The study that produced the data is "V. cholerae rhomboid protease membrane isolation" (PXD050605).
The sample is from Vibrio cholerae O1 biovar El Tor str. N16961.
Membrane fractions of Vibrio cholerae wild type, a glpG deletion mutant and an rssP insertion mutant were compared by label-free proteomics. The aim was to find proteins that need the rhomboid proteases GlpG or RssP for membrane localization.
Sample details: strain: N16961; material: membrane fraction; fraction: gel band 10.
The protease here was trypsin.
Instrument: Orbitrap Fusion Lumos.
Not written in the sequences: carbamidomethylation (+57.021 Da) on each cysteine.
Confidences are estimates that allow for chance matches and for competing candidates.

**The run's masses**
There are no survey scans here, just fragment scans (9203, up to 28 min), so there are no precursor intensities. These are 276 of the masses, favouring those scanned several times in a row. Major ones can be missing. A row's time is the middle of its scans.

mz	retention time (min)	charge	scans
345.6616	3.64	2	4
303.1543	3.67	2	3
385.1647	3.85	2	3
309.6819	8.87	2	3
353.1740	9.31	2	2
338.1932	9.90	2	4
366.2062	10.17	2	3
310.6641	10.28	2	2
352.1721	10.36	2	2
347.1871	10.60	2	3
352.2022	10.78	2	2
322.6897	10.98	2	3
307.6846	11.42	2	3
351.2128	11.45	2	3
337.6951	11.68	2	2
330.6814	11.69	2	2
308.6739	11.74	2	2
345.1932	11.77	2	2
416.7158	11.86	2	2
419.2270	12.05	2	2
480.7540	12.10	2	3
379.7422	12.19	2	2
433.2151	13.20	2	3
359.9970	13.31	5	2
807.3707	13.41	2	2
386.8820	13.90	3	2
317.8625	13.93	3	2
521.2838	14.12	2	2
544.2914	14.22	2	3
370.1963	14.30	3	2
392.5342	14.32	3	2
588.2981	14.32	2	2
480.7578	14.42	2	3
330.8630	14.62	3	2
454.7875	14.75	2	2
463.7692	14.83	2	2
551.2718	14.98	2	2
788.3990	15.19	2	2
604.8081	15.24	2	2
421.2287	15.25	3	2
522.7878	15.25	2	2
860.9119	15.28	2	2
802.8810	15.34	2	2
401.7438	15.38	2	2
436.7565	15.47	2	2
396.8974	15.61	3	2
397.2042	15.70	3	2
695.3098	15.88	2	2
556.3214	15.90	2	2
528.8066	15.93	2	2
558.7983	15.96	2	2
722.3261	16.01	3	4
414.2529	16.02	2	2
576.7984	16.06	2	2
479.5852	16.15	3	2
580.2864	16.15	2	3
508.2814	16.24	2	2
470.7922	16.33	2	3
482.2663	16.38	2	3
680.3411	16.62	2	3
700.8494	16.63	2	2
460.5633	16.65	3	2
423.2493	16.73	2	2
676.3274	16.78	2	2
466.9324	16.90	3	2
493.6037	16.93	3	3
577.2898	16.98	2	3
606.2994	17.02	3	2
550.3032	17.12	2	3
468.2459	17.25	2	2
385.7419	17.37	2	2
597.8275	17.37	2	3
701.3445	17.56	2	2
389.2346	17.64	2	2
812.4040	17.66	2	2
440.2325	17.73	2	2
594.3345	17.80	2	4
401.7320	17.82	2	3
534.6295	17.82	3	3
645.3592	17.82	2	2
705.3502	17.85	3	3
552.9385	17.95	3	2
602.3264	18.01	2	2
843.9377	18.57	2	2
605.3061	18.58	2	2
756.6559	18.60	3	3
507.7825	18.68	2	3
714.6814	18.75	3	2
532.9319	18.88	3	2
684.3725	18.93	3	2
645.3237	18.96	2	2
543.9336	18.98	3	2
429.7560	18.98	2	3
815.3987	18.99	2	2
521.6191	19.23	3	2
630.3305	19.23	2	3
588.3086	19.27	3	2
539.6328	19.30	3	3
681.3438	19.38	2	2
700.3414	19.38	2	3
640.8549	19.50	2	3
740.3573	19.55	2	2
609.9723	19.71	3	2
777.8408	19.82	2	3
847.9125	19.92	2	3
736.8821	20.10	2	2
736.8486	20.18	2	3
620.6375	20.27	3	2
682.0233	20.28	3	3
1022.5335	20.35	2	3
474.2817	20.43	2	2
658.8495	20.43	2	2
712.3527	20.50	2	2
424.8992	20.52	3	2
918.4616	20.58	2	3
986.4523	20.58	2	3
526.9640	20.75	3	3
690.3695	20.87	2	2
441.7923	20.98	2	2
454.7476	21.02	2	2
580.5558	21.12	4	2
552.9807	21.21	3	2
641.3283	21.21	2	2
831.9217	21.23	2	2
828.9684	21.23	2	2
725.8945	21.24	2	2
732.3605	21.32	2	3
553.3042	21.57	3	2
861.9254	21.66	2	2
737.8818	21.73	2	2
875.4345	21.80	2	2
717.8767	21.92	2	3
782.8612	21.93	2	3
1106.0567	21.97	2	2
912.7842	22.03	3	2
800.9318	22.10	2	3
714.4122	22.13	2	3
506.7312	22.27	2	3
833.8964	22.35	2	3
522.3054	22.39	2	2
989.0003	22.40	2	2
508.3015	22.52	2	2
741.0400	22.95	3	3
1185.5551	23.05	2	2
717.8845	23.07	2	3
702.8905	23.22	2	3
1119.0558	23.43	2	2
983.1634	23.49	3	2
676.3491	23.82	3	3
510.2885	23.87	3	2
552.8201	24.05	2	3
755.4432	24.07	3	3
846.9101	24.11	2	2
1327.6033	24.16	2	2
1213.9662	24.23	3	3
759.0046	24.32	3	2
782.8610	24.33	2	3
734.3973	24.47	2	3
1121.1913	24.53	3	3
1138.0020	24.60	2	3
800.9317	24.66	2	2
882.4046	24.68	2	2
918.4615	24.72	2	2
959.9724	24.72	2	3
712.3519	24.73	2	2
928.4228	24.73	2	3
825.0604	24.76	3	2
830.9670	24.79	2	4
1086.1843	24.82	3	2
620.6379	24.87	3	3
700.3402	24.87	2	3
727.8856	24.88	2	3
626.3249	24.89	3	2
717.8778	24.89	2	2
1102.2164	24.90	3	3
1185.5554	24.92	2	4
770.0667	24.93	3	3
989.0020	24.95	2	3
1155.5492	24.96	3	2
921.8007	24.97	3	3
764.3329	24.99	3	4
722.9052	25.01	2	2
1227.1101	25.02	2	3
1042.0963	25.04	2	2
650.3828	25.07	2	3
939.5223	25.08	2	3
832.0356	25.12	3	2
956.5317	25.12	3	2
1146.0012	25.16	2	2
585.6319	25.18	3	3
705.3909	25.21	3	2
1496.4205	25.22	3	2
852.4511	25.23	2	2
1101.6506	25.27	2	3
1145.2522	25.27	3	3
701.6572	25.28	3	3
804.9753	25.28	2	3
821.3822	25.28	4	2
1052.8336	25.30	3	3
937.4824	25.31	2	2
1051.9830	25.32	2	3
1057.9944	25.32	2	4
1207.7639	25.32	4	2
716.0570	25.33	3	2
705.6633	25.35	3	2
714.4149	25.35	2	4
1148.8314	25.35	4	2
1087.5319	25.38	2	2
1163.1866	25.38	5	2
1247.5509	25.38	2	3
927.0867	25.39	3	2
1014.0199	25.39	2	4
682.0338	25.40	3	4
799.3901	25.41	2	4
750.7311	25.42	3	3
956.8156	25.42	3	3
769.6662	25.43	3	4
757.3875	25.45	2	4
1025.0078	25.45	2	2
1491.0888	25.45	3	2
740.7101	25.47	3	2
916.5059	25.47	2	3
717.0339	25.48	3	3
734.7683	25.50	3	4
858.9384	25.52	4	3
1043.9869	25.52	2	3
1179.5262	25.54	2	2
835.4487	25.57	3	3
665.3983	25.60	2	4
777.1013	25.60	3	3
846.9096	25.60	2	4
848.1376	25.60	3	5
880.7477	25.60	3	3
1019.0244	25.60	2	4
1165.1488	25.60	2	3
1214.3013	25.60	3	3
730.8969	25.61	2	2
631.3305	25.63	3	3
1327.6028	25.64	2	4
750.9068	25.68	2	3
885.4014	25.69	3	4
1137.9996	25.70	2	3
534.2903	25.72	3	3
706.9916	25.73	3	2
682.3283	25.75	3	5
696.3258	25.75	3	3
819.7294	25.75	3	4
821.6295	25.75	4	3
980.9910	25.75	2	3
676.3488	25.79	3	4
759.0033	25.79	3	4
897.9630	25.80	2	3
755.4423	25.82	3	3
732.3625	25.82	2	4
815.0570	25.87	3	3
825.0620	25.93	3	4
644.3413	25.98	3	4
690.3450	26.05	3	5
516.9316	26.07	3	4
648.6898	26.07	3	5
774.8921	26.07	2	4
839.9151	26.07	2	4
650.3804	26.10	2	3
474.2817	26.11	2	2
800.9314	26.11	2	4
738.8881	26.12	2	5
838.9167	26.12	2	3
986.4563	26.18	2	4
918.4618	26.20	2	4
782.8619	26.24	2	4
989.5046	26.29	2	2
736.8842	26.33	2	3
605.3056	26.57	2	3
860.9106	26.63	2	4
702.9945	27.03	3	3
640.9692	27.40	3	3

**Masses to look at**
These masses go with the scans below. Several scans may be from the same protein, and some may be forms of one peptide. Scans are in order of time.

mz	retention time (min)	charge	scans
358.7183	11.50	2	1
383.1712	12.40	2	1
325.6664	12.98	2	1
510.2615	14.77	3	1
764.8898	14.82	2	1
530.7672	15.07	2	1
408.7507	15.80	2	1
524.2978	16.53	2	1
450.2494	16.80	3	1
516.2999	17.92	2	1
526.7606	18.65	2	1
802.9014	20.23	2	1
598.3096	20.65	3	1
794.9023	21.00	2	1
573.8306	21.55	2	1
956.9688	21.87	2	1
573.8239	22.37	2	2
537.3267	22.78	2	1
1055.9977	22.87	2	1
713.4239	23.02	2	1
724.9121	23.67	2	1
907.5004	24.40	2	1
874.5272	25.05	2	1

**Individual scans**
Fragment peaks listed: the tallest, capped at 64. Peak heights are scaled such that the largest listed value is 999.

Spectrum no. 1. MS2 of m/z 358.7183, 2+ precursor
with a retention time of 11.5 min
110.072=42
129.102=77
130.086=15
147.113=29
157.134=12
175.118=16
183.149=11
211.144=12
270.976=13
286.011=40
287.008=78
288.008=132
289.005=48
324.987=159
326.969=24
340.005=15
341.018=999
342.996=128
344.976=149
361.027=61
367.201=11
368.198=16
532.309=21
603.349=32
Shortlist:
  IAVNTAK (fairly confident, 90%)
Source protein: RNA polymerase sigma-E factor (VC_2467, Q9KPA6)
Fragment assignments: [(129.102, "y1-H2O+"), (130.086, "y1-NH3+"), (147.113, "y1+"), (157.134, "a2+"), (532.309, "y5+"), (603.349, "y6+")]

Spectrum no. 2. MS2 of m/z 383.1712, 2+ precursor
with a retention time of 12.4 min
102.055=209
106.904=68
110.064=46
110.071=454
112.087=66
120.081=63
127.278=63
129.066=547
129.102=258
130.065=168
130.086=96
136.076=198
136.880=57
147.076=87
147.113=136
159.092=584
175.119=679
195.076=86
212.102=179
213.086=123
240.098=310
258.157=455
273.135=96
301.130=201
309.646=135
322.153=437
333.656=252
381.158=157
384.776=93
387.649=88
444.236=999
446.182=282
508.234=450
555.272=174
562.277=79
Shortlist: unassigned

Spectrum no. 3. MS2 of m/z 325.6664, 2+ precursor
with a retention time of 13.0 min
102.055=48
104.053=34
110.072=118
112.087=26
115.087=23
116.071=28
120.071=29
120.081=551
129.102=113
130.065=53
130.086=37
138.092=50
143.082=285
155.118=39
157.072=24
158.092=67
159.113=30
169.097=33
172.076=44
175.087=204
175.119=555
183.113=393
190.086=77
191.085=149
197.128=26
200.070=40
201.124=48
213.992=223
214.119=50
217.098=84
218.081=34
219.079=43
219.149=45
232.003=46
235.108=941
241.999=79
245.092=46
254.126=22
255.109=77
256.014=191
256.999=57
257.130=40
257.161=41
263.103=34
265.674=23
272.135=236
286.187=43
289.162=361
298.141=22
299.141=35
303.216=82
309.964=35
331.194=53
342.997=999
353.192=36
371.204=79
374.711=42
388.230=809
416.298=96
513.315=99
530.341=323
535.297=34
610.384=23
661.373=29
Shortlist: not identified

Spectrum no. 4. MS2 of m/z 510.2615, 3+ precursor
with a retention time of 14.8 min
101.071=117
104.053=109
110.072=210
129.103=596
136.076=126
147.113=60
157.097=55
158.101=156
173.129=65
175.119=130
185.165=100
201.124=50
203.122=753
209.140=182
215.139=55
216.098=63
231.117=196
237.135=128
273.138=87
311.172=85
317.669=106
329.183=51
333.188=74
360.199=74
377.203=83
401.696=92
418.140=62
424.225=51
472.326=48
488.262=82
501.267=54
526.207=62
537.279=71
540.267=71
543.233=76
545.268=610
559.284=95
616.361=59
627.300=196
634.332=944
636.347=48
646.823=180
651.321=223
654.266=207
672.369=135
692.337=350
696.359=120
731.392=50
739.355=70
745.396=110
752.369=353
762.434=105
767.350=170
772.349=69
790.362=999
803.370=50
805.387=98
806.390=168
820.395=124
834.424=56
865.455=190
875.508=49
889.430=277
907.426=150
Shortlist:
  HVCEQLKPNFTR (confident, 99%)
Source protein: Glutathione-regulated potassium-efflux system protein KefB, putative (VC_0992, Q9KTB1)
Fragment assignments: [(101.071, "immonium Q"), (110.072, "immonium H"), (175.119, "y1+"), (209.140, "a2+"), (237.135, "b2+"), (317.669, "y5++"), (418.140, "int. CEQ"), (526.207, "b4+"), (537.279, "y4+"), (634.332, "y5+"), (646.823, "y10++"), (654.266, "b5+"), (696.359, "y11++"), (739.355, "a6+"), (745.396, "y6-NH3+"), (762.434, "y6+"), (767.350, "b6+"), (875.508, "y7+")]
Likely co-fragmented peptide: LSQFPDSAR, 2+, precursor 510.76. Ions: b2+ 201.124, b3+ 329.183, y3+ 333.188, y5+ 545.268, y6+ 692.337, y7+ 820.395, y8+ 907.426

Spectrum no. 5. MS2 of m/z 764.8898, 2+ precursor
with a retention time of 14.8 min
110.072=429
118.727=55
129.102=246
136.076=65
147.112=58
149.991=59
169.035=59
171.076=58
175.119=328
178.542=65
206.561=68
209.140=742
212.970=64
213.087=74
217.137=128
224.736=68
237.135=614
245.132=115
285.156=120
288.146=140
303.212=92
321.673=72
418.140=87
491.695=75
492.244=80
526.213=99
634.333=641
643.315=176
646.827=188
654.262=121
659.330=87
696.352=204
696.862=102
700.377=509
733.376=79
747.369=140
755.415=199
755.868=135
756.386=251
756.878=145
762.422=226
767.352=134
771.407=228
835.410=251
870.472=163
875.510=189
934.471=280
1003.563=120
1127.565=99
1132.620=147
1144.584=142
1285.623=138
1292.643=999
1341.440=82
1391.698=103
The same neutral mass as scan 4, at another charge and at about the same time. The peaks in common include that scan's b5+, b6+, y1+, y5+, y6+, y7+, y10++ and y11++.
Shortlist:
  HVCEQLKPNFTR (confident, 99%)
Source protein: Glutathione-regulated potassium-efflux system protein KefB, putative (VC_0992, Q9KTB1)
Fragment assignments: [(110.072, "immonium H"), (175.119, "y1+"), (209.140, "a2+"), (237.135, "b2+"), (418.140, "int. CEQ"), (526.213, "b4+"), (634.333, "y5+"), (646.827, "y10++"), (654.262, "b5+"), (696.352, "y11++"), (755.868, "p-H2O++"), (756.386, "p-NH3++"), (762.422, "y6+"), (767.352, "b6+"), (875.510, "y7+"), (1003.563, "y8+"), (1132.620, "y9+"), (1292.643, "y10+"), (1391.698, "y11+")]

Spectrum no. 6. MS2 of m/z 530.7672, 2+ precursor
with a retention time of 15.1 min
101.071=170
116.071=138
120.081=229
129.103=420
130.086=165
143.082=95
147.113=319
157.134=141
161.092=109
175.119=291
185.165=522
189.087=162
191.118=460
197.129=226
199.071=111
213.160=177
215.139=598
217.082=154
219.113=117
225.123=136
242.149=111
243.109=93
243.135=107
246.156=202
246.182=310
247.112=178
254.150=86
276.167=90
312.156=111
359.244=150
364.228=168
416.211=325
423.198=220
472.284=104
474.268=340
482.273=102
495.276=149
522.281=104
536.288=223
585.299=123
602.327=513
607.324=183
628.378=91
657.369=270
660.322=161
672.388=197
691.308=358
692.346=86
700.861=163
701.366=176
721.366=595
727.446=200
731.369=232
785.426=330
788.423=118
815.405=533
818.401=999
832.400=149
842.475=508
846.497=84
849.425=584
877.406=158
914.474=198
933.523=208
Shortlist:
  ELSEQDIAR (confident, 99%)
Source protein: Chaperone protein TorD (torD, Q9KRC2)
Fragment assignments: [(101.071, "immonium Q"), (175.119, "y1+"), (215.139, "a2+"), (225.123, "b2-H2O+"), (243.135, "b2+"), (246.156, "y2+"), (312.156, "b3-H2O+"), (359.244, "y3+"), (474.268, "y4+"), (585.299, "y5-NH3+"), (602.327, "y5+"), (731.369, "y6+"), (818.401, "y7+")]
Likely co-fragmented peptide: VLQNALM(+15.99)TR, 2+, precursor 531.29. Ions: b2+ 213.160, y2+ 276.167, y4+ 536.288, y5+ 607.324, y6+ 721.366, y7+ 849.425

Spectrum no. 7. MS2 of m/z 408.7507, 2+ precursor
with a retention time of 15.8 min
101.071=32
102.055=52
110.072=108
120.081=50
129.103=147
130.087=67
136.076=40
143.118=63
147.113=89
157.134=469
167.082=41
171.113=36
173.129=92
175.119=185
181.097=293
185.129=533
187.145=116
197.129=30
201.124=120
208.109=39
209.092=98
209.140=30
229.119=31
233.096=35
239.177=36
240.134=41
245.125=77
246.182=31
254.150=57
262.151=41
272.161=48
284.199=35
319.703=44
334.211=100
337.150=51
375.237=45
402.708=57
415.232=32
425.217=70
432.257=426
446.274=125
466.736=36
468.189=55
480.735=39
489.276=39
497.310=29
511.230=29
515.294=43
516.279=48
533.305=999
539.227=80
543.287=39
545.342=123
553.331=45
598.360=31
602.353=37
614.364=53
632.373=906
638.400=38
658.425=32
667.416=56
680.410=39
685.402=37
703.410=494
Shortlist:
  LAVTGLSR (confident, 99%)
Source protein: YcjX family protein (VC_1306, Q9KSF0)
Fragment assignments: [(143.118, "int. AV-CO"), (157.134, "a2+"), (171.113, "int. AV"), (173.129, "int. VT-CO"), (175.119, "y1+"), (185.129, "b2+"), (201.124, "int. VT"), (245.125, "y2-NH3+"), (254.150, "int. AVT-H2O"), (262.151, "y2+"), (272.161, "int. AVT"), (284.199, "b3+"), (375.237, "y3+"), (415.232, "y4-NH3+"), (432.257, "y4+"), (515.294, "y5-H2O+"), (516.279, "y5-NH3+"), (533.305, "y5+"), (614.364, "y6-H2O+"), (632.373, "y6+"), (685.402, "y7-H2O+"), (703.410, "y7+")]

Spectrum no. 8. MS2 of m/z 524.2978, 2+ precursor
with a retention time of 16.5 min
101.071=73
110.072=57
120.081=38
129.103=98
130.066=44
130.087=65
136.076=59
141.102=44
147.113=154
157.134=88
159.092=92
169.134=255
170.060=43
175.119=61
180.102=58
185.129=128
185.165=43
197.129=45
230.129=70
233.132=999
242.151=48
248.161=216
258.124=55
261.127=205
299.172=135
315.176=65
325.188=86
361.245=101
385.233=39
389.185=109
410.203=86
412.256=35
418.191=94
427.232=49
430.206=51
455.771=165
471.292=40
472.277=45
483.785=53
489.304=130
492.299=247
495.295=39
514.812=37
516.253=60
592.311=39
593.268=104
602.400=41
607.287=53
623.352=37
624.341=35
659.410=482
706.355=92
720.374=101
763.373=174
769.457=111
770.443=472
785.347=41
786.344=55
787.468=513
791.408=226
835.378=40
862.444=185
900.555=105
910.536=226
Shortlist:
  M(+15.99)IQGIQITK (confident, 99%)
Source protein: Autonomous glycyl radical cofactor (grcA, Q9KPK6)
Fragment assignments: [(101.071, "immonium Q"), (129.103, "y1-H2O+"), (130.087, "y1-NH3+"), (147.113, "y1+"), (197.129, "b2-CH4SO+"), (233.132, "a2+"), (242.151, "int. IQ"), (248.161, "y2+"), (261.127, "b2+"), (299.172, "int. IQG"), (325.188, "b3-CH4SO+"), (361.245, "y3+"), (385.233, "y7-H2O++"), (389.185, "b3+"), (412.256, "int. IQGI"), (427.232, "int. QGIQ"), (471.292, "y4-H2O+"), (472.277, "y4-NH3+"), (489.304, "y4+"), (492.299, "p-CH4SO++"), (495.295, "b5-CH4SO+"), (623.352, "b6-CH4SO+"), (659.410, "y6+"), (769.457, "y7-H2O+"), (770.443, "y7-NH3+"), (787.468, "y7+"), (900.555, "y8+")]

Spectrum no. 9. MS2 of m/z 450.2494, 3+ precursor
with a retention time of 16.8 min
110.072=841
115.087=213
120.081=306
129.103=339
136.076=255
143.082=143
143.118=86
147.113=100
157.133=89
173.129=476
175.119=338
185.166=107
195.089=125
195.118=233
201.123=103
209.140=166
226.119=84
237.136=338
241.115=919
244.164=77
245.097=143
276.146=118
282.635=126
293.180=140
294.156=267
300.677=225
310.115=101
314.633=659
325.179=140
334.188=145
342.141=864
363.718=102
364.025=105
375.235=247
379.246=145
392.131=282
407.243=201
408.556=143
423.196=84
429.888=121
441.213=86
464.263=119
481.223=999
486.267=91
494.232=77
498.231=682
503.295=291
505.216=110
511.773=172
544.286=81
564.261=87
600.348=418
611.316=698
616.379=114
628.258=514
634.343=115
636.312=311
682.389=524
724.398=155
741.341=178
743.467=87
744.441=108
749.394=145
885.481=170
Shortlist:
  AAALHGDIPQSLR (confident, 99%)
Source protein: ATP-dependent RNA helicase DeaD (deaD, Q9KLE2)
Fragment assignments: [(110.072, "immonium H"), (115.087, "a2+"), (143.082, "b2+"), (175.119, "y1+"), (300.677, "y5++"), (310.115, "int. HGD"), (375.235, "y3+"), (464.263, "b5+"), (486.267, "y4-NH3+"), (503.295, "y4+"), (511.773, "y9++"), (600.348, "y5+"), (636.312, "b7+"), (749.394, "b8+"), (885.481, "y8+")]
Likely co-fragmented peptide: HVPM(+15.99)M(+15.99)LIGVHGE, 3+, precursor 451.22. Ions: b2+ 237.136, b3+ 334.188, y3+ 342.141, y4+ 441.213, b4+ 481.223, y5+ 498.231, y6+ 611.316, b5+ 628.258, y7+ 724.398, b6+ 741.341

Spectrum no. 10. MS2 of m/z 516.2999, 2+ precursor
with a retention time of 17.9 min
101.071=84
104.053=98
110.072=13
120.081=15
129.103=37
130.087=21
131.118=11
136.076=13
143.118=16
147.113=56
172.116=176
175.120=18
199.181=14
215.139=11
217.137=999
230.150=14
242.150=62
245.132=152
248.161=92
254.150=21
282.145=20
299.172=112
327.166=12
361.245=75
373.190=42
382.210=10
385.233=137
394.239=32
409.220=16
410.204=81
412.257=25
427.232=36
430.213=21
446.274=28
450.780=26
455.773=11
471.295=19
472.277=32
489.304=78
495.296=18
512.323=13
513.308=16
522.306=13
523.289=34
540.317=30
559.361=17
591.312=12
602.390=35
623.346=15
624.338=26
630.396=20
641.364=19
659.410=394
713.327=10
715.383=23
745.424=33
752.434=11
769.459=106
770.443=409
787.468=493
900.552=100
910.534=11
Against scan 8, this peptide measures about 16.00 Da lighter. The peaks in common include scan 8's y1+, y2+, y3+, y4+, y6+, y7+ and y8+. Shifted by that mass: that scan's b2+ to 245.132, b3+ to 373.190.
Shortlist:
  MIQGIQITK (confident, 99%)
Source protein: Autonomous glycyl radical cofactor (grcA, Q9KPK6)
Fragment assignments: [(101.071, "immonium Q"), (104.053, "immonium M"), (129.103, "y1-H2O+"), (130.087, "y1-NH3+"), (147.113, "y1+"), (215.139, "int. IT"), (217.137, "a2+"), (230.150, "y2-H2O+"), (242.150, "int. IQ"), (245.132, "b2+"), (248.161, "y2+"), (299.172, "int. IQG"), (361.245, "y3+"), (373.190, "b3+"), (385.233, "y7-H2O++"), (394.239, "y7++"), (412.257, "int. IQGI"), (427.232, "int. QGIQ"), (430.213, "b4+"), (450.780, "y8++"), (471.295, "y4-H2O+"), (472.277, "y4-NH3+"), (489.304, "y4+"), (602.390, "y5+"), (659.410, "y6+"), (769.459, "y7-H2O+"), (770.443, "y7-NH3+"), (787.468, "y7+"), (900.552, "y8+")]

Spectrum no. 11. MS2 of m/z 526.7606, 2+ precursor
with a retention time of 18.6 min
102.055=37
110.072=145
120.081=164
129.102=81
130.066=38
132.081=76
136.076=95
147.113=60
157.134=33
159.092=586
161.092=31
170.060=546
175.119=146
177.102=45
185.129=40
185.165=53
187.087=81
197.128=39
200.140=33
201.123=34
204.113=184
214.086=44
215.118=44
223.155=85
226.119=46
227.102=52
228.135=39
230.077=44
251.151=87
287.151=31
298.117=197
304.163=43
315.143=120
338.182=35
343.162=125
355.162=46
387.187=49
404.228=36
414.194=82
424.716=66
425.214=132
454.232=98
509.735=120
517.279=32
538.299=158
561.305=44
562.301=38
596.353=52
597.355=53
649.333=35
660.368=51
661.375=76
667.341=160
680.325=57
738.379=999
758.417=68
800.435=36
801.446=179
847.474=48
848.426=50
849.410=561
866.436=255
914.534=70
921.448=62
Shortlist:
  WQAELSYR (confident, 99%)
Source protein: DUF3187 family protein (VC_1207, Q9KSP9)
Fragment assignments: [(102.055, "immonium E"), (136.076, "immonium Y"), (159.092, "immonium W"), (175.119, "y1+"), (201.123, "int. LS"), (287.151, "a2+"), (298.117, "b2-NH3+"), (315.143, "b2+"), (338.182, "y2+"), (424.716, "y7-H2O++"), (425.214, "y3+"), (538.299, "y4+"), (649.333, "y5-H2O+"), (667.341, "y5+"), (738.379, "y6+"), (848.426, "y7-H2O+"), (849.410, "y7-NH3+"), (866.436, "y7+")]

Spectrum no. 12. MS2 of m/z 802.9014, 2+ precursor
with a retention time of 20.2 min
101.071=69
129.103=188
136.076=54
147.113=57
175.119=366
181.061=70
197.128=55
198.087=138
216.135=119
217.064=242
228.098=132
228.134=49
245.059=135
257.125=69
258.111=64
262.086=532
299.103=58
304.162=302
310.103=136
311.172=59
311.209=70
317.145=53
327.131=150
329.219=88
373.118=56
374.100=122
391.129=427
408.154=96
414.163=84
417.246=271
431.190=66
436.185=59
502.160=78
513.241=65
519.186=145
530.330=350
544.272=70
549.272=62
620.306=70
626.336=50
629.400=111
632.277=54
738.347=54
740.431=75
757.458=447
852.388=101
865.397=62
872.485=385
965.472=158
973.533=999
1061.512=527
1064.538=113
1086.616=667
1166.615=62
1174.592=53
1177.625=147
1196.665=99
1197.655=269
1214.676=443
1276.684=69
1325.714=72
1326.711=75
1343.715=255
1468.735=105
Shortlist:
  M(+15.99)NEQLTDQVLIER (confident, 99%)
Source protein: RNA polymerase sigma-E factor (VC_2467, Q9KPA6)
Fragment assignments: [(101.071, "immonium Q"), (175.119, "y1+"), (198.087, "b2-CH4SO+"), (228.134, "int. QV"), (245.059, "b2-NH3+"), (258.111, "int. EQ"), (262.086, "b2+"), (304.162, "y2+"), (327.131, "b3-CH4SO+"), (373.118, "b3-H2O+"), (374.100, "b3-NH3+"), (391.129, "b3+"), (417.246, "y3+"), (502.160, "b4-NH3+"), (519.186, "b4+"), (530.330, "y4+"), (629.400, "y5+"), (632.277, "b5+"), (740.431, "y6-NH3+"), (757.458, "y6+"), (872.485, "y7+"), (973.533, "y8+"), (1086.616, "y9+"), (1196.665, "y10-H2O+"), (1197.655, "y10-NH3+"), (1214.676, "y10+"), (1325.714, "y11-H2O+"), (1326.711, "y11-H2O+ iso1"), (1343.715, "y11+")]
Likely co-fragmented peptide: SKLVLVLNCGSSSLK, 2+, precursor 802.96. Ions: y1+ 147.113, b2+ 216.135, b3+ 329.219, y7+ 738.347, y8+ 852.388, y9+ 965.472, y10+ 1064.538, y11+ 1177.625

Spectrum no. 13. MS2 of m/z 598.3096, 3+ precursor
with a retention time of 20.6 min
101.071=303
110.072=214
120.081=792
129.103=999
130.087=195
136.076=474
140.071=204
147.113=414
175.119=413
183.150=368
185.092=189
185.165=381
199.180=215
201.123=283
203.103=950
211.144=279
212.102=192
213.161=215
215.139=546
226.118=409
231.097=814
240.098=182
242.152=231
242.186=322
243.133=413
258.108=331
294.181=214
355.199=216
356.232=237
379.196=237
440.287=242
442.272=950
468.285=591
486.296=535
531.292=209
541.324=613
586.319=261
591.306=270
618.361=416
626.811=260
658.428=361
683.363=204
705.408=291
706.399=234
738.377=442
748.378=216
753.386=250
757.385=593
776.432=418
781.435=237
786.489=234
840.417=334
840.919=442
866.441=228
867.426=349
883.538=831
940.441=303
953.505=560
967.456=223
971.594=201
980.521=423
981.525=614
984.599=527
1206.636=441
Shortlist:
  LGQELAADKEFSSLER (fairly confident, 90%)
Source protein: ATP-dependent RNA helicase DeaD (deaD, Q9KLE2)
Fragment assignments: [(101.071, "immonium Q"), (120.081, "immonium F"), (175.119, "y1+"), (591.306, "y5+"), (626.811, "y11++"), (683.363, "b7+"), (738.377, "y6+"), (840.417, "y15++"), (840.919, "y15++ iso1"), (867.426, "y7+")]

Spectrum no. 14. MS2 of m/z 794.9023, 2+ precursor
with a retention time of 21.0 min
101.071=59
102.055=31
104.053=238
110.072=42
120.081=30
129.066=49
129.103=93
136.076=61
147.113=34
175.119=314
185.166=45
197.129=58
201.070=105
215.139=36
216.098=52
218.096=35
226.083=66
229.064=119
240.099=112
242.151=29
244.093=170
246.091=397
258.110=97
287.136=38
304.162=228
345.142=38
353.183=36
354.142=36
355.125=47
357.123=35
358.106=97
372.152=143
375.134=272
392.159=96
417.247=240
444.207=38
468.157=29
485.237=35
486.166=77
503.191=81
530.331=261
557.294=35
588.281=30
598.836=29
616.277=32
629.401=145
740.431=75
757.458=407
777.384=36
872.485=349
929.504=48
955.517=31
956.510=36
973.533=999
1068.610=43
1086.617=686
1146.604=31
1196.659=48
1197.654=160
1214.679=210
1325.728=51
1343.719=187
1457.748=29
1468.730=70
Against scan 12, this peptide measures about 16.00 Da lighter. Recurring here: that scan's y4+, y5+, y6+, y7+, y8+, y9+, y10+ and y11+. Moved by the same mass: that scan's b2+ to 246.091, b3+ to 375.134, b4+ to 503.191, b5+ to 616.277.
Shortlist:
  MNEQLTDQVLIER (confident, 99%)
Source protein: RNA polymerase sigma-E factor (VC_2467, Q9KPA6)
Fragment assignments: [(101.071, "immonium Q"), (102.055, "immonium E"), (104.053, "immonium M"), (175.119, "y1+"), (197.129, "int. LT-H2O"), (215.139, "int. LT"), (216.098, "int. NE-CO"), (218.096, "a2+"), (226.083, "int. NE-H2O"), (229.064, "b2-NH3+"), (240.099, "int. EQ-H2O"), (242.151, "int. QL"), (244.093, "int. NE"), (246.091, "b2+"), (258.110, "int. EQ"), (287.136, "y2-NH3+"), (304.162, "y2+"), (345.142, "int. TDQ"), (354.142, "int. NEQ-H2O"), (357.123, "b3-H2O+"), (358.106, "b3-NH3+"), (372.152, "int. NEQ"), (375.134, "b3+"), (417.247, "y3+"), (444.207, "int. TDQV"), (485.237, "int. NEQL"), (486.166, "b4-NH3+"), (503.191, "b4+"), (530.331, "y4+"), (588.281, "a5+"), (598.836, "y10-H2O++"), (616.277, "b5+"), (629.401, "y5+"), (740.431, "y6-NH3+"), (757.458, "y6+"), (872.485, "y7+"), (955.517, "y8-H2O+"), (956.510, "y8-NH3+"), (973.533, "y8+"), (1068.610, "y9-H2O+"), (1086.617, "y9+"), (1196.659, "y10-H2O+"), (1197.654, "y10-NH3+"), (1214.679, "y10+"), (1343.719, "y11+")]

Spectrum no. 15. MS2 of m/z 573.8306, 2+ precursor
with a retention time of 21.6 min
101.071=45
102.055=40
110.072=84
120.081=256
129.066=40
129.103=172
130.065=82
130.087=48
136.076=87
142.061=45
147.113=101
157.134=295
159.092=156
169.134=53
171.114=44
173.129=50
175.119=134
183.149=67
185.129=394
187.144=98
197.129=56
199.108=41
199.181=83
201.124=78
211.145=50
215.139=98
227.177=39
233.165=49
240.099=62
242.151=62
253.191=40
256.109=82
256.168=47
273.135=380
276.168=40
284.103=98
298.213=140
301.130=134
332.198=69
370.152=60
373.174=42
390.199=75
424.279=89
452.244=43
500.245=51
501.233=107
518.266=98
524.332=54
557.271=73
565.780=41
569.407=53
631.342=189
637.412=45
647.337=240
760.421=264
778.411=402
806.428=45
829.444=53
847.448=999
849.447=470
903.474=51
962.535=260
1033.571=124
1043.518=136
Shortlist:
  LALAFIQQDK (confident, 99%)
Source protein: Chaperone protein TorD (torD, Q9KRC2)
Fragment assignments: [(101.071, "immonium Q"), (120.081, "immonium F"), (129.103, "y1-H2O+"), (130.087, "y1-NH3+"), (147.113, "y1+"), (157.134, "a2+"), (185.129, "b2+"), (256.168, "int. ALA"), (298.213, "b3+"), (332.198, "int. LAF"), (373.174, "y3-NH3+"), (390.199, "y3+"), (500.245, "y4-H2O+"), (501.233, "y4-NH3+"), (631.342, "y5+"), (778.411, "y6+"), (849.447, "y7+"), (962.535, "y8+"), (1033.571, "y9+")]

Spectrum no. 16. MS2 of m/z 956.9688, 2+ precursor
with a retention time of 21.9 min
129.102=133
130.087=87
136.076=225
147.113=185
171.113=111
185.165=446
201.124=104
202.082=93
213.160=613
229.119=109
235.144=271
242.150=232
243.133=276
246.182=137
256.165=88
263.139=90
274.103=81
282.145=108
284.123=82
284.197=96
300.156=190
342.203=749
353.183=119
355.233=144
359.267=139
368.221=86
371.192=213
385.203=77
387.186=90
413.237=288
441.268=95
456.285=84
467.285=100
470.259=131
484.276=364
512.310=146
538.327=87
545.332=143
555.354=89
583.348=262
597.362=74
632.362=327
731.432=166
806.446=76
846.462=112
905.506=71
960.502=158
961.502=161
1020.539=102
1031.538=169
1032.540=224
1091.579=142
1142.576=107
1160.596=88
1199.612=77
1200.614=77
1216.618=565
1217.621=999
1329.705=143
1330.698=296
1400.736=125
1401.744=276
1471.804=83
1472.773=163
Shortlist:
  YVSNSGDVADVAQEAFIK (fairly confident, 90%)
Source protein: RNA polymerase sigma-E factor (VC_2467, Q9KPA6)
Fragment assignments: [(129.102, "y1-H2O+"), (130.087, "y1-NH3+"), (136.076, "immonium Y"), (147.113, "y1+"), (235.144, "a2+"), (263.139, "b2+"), (806.446, "y7+"), (905.506, "y8+"), (1020.539, "y9+"), (1091.579, "y10+")]
Likely co-fragmented peptide: VLEVAAIGQANDVSGELVK, 2+, precursor 956.52. Ions: b2+ 213.160, y2+ 246.182, b3+ 342.203, y3+ 359.267, b5+ 512.310, y5+ 545.332, b6+ 583.348, y6+ 632.362, y7+ 731.432, y8+ 846.462, y9+ 960.502, y10+ 1031.538, y12+ 1216.618, y13+ 1329.705, y14+ 1400.736

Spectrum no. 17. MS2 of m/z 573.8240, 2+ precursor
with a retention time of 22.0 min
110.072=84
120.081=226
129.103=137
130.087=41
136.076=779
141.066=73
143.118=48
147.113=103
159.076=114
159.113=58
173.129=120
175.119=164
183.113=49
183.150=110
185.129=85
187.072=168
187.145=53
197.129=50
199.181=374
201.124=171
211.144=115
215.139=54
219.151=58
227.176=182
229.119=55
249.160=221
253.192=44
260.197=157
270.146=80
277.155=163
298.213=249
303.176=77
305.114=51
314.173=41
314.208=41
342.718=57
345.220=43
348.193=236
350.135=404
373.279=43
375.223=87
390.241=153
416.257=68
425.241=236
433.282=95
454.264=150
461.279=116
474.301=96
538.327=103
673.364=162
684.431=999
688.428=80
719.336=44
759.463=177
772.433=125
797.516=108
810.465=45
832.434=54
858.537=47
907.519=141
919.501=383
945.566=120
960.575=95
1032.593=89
Shortlist:
  GEYIPIVDLK (confident, 99%)
Source protein: Chemotaxis protein CheW (VC_A1093, Q9KKL1)
Fragment assignments: [(129.103, "y1-H2O+"), (130.087, "y1-NH3+"), (136.076, "immonium Y"), (147.113, "y1+"), (159.076, "a2+"), (187.072, "b2+"), (260.197, "y2+"), (342.718, "y6++"), (350.135, "b3+"), (375.223, "y3+"), (425.241, "int. PIVD"), (538.327, "int. PIVDL"), (673.364, "b6+"), (684.431, "y6+"), (772.433, "b7+"), (797.516, "y7+"), (960.575, "y8+")]

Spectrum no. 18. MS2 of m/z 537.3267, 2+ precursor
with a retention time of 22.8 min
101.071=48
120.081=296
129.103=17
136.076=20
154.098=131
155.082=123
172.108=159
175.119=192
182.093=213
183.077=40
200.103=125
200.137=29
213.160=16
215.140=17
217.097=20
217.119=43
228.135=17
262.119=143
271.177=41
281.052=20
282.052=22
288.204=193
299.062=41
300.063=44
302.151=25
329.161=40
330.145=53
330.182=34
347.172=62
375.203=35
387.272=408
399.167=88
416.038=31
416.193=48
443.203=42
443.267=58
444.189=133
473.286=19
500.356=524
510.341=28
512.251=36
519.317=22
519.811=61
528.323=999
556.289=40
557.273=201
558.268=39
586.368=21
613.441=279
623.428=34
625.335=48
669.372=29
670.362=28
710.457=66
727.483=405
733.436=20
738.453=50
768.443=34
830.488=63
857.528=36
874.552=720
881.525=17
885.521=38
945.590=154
Shortlist:
  QAFNLLVLR (confident, 99%)
Source protein: RNA polymerase sigma-E factor (VC_2467, Q9KPA6)
Fragment assignments: [(101.071, "a1+"), (120.081, "immonium F"), (172.108, "a2+"), (175.119, "y1+"), (182.093, "b2-H2O+"), (183.077, "b2-NH3+"), (200.103, "b2+"), (213.160, "int. LV"), (228.135, "int. NL"), (262.119, "int. FN"), (271.177, "y2-NH3+"), (288.204, "y2+"), (329.161, "b3-H2O+"), (330.145, "b3-NH3+"), (347.172, "b3+"), (375.203, "int. FNL"), (387.272, "y3+"), (443.203, "b4-H2O+"), (444.189, "b4-NH3+"), (500.356, "y4+"), (528.323, "p-H2O++"), (556.289, "b5-H2O+"), (557.273, "b5-NH3+"), (613.441, "y5+"), (669.372, "b6-H2O+"), (670.362, "b6-NH3+"), (710.457, "y6-NH3+"), (727.483, "y6+"), (768.443, "b7-H2O+"), (857.528, "y7-NH3+"), (874.552, "y7+"), (881.525, "b8-H2O+"), (945.590, "y8+")]

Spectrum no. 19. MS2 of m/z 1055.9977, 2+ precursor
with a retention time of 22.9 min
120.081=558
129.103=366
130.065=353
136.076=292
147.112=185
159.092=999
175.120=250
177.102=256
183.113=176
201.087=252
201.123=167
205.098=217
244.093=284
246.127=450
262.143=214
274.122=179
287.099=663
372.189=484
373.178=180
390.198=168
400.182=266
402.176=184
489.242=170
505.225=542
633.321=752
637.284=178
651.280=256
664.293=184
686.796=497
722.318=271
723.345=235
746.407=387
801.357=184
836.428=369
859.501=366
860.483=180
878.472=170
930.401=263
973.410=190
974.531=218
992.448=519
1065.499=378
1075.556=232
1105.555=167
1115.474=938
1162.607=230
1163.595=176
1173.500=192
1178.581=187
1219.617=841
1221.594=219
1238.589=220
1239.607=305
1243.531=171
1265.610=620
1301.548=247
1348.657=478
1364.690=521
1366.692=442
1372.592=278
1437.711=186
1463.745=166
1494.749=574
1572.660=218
Shortlist:
  GFEADQVVSINDLGQFESR (fairly confident, 90%)
Source protein: Autonomous glycyl radical cofactor (grcA, Q9KPK6)
Fragment assignments: [(120.081, "immonium F"), (175.120, "y1+"), (177.102, "a2+"), (205.098, "b2+"), (373.178, "y3-H2O+"), (400.182, "int. NDLG"), (633.321, "y11++"), (723.345, "y6+"), (836.428, "y7+"), (1065.499, "y9+"), (1178.581, "y10+"), (1265.610, "y11+"), (1364.690, "y12+"), (1463.745, "y13+")]
Likely co-fragmented peptide: NGNIYTHEGQWAAEVGAFGSTDLLKDQDK, 3+, precursor 1055.50. Ions: y1+ 147.112, y2+ 262.143, y3+ 390.198, y4+ 505.225, y6+ 746.407, y10+ 1162.607, y11+ 1219.617, y12+ 1366.692, y14+ 1494.749

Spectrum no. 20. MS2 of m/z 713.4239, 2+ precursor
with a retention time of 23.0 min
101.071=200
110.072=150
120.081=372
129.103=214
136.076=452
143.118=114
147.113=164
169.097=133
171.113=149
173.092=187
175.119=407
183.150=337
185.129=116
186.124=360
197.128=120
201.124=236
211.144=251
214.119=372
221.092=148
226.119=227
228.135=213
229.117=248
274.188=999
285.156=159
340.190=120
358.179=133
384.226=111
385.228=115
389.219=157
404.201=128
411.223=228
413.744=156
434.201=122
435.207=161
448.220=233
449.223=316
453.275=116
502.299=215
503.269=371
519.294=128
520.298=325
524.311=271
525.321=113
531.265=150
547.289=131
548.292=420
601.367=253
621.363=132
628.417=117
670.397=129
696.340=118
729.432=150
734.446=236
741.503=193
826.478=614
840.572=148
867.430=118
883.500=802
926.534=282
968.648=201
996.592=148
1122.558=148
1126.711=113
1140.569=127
Shortlist:
  LGEGTGAVLALGLVR (confident, 99%)
Source protein: Nicotinate-nucleotide--dimethylbenzimidazole phosphoribosyltransferase (cobT, Q9KSL9)
Fragment assignments: [(143.118, "a2+"), (171.113, "b2+"), (175.119, "y1+"), (274.188, "y2+"), (628.417, "y6+"), (741.503, "y7+"), (840.572, "y8+"), (1126.711, "y12+")]

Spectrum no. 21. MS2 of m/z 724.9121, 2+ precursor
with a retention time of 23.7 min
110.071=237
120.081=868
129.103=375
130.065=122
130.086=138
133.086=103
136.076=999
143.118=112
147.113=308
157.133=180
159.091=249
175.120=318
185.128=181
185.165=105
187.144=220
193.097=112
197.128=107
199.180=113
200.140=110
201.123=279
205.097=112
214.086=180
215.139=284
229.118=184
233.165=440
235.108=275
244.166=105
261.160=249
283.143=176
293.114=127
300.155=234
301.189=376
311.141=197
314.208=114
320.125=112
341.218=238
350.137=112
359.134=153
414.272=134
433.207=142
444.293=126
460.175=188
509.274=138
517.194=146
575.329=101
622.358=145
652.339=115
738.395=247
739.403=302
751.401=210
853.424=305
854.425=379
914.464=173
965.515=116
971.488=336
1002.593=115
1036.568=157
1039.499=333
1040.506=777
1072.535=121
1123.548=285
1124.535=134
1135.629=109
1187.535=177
Shortlist:
  LADFGAFVTILPGK (fairly confident, 90%)
Source protein: Polyribonucleotide nucleotidyltransferase (pnp, Q9KU76)
Fragment assignments: [(120.081, "immonium F"), (129.103, "y1-H2O+"), (130.086, "y1-NH3+"), (147.113, "y1+"), (157.133, "a2+"), (185.128, "b2+"), (300.155, "b3+"), (301.189, "y3+"), (414.272, "y4+"), (575.329, "y11++"), (1002.593, "y10+")]

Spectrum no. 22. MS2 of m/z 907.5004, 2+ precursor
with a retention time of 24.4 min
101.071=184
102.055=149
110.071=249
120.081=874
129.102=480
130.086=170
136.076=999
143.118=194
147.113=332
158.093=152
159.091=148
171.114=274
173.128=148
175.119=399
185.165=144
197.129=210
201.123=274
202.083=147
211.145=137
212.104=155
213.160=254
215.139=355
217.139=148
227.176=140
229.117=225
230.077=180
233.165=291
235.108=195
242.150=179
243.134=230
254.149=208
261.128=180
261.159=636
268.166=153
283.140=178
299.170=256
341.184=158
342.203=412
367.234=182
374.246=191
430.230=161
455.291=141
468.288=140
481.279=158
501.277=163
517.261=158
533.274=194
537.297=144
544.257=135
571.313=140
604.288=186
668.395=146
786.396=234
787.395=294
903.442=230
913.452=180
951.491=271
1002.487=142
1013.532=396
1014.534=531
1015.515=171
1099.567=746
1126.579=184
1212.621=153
Shortlist:
  LFILDLPVADLSSPEGK (confident, 99%)
Source protein: Resolvase, putative (VC_A0795, Q9KLF1)
Fragment assignments: [(102.055, "immonium E"), (120.081, "immonium F"), (129.102, "y1-H2O+"), (130.086, "y1-NH3+"), (147.113, "y1+"), (233.165, "a2+"), (261.159, "b2+"), (268.166, "int. PVA"), (342.203, "int. ILD"), (374.246, "b3+"), (430.230, "y4+"), (517.261, "y5+"), (604.288, "y6+"), (903.442, "y9+"), (1099.567, "y11+")]

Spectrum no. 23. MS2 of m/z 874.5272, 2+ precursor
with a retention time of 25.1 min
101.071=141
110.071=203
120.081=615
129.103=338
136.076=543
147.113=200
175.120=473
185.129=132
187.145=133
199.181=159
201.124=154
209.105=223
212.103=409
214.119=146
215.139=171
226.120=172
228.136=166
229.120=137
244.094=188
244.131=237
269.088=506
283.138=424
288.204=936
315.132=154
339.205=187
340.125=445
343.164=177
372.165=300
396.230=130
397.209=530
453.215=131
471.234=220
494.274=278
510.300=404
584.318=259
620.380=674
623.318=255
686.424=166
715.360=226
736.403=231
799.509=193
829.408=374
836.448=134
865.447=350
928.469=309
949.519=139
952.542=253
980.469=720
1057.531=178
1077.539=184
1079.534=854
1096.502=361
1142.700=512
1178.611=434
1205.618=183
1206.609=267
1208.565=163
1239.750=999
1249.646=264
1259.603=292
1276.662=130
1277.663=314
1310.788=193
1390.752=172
Shortlist:
  ILPNAPPFVIGLLDIR (fairly confident, 90%)
Source protein: Chemotaxis protein CheW (VC_A1093, Q9KKL1)
Fragment assignments: [(120.081, "immonium F"), (175.120, "y1+"), (199.181, "a2+"), (288.204, "y2+"), (620.380, "y11++"), (686.424, "y6+"), (799.509, "y7+"), (1142.700, "y10+"), (1239.750, "y11+"), (1310.788, "y12+")]
Likely co-fragmented peptide: AHYVLMNVEADQAVVDELETAFR, 3+, precursor 874.10. Ions: b2+ 209.105, b4+ 471.234, y4+ 494.274, b5+ 584.318, y5+ 623.318, b6+ 715.360, y6+ 736.403, b7+ 829.408, y7+ 865.447, b8+ 928.469, y8+ 980.469, y10+ 1178.611, y11+ 1249.646

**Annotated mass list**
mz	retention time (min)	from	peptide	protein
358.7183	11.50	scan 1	IAVNTAK	RNA polymerase sigma-E factor (Q9KPA6)
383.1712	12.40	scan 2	not assigned	-
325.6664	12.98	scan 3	not assigned	-
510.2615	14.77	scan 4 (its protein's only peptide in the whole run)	HVCEQLKPNFTR	Glutathione-regulated potassium-efflux system protein KefB, putative (Q9KTB1) (rests on one peptide)
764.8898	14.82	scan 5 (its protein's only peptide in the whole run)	HVCEQLKPNFTR	Glutathione-regulated potassium-efflux system protein KefB, putative (Q9KTB1) (rests on one peptide)
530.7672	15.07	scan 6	ELSEQDIAR	torD
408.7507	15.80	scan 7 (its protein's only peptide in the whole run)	LAVTGLSR	YcjX family protein (Q9KSF0) (rests on one peptide)
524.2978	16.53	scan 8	M(+15.99)IQGIQITK	grcA
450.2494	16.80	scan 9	AAALHGDIPQSLR	deaD
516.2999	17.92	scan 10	MIQGIQITK	grcA
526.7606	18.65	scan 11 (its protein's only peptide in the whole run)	WQAELSYR	DUF3187 family protein (Q9KSP9) (rests on one peptide)
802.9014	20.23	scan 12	M(+15.99)NEQLTDQVLIER	RNA polymerase sigma-E factor (Q9KPA6)
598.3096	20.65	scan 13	LGQELAADKEFSSLER	deaD
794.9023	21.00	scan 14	MNEQLTDQVLIER	RNA polymerase sigma-E factor (Q9KPA6)
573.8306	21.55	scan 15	LALAFIQQDK	torD
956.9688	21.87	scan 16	YVSNSGDVADVAQEAFIK	RNA polymerase sigma-E factor (Q9KPA6)
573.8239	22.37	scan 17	GEYIPIVDLK	Chemotaxis protein CheW (Q9KKL1)
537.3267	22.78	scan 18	QAFNLLVLR	RNA polymerase sigma-E factor (Q9KPA6)
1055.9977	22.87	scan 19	GFEADQVVSINDLGQFESR	grcA
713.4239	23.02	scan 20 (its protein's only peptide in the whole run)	LGEGTGAVLALGLVR	cobT (rests on one peptide)
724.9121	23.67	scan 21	LADFGAFVTILPGK	pnp
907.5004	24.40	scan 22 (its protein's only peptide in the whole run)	LFILDLPVADLSSPEGK	Resolvase, putative (Q9KLF1) (rests on one peptide)
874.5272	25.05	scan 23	ILPNAPPFVIGLLDIR	Chemotaxis protein CheW (Q9KKL1)

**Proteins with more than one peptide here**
- Scans 1, 12, 14, 16 and 18: 4 peptides of RNA polymerase sigma-E factor (VC_2467, Q9KPA6). These scans cover residues 1-13, 20-28, 40-57 and 78-84 of its 190 residues.
- Scans 6 and 15: 2 peptides of Chaperone protein TorD (torD, Q9KRC2). These scans cover residues 26-34 and 200-209 of its 220 residues.
- Scans 8, 10 and 19: 2 peptides of Autonomous glycyl radical cofactor (grcA, Q9KPK6). These scans cover residues 1-9 and 37-55 of its 125 residues.
- Scans 9 and 13: 2 peptides of ATP-dependent RNA helicase DeaD (deaD, Q9KLE2). These scans cover residues 292-304 and 407-422 of its 663 residues.
- Scans 17 and 23: 2 peptides of Chemotaxis protein CheW (VC_A1093, Q9KKL1). These scans cover residues 34-59 of its 153 residues.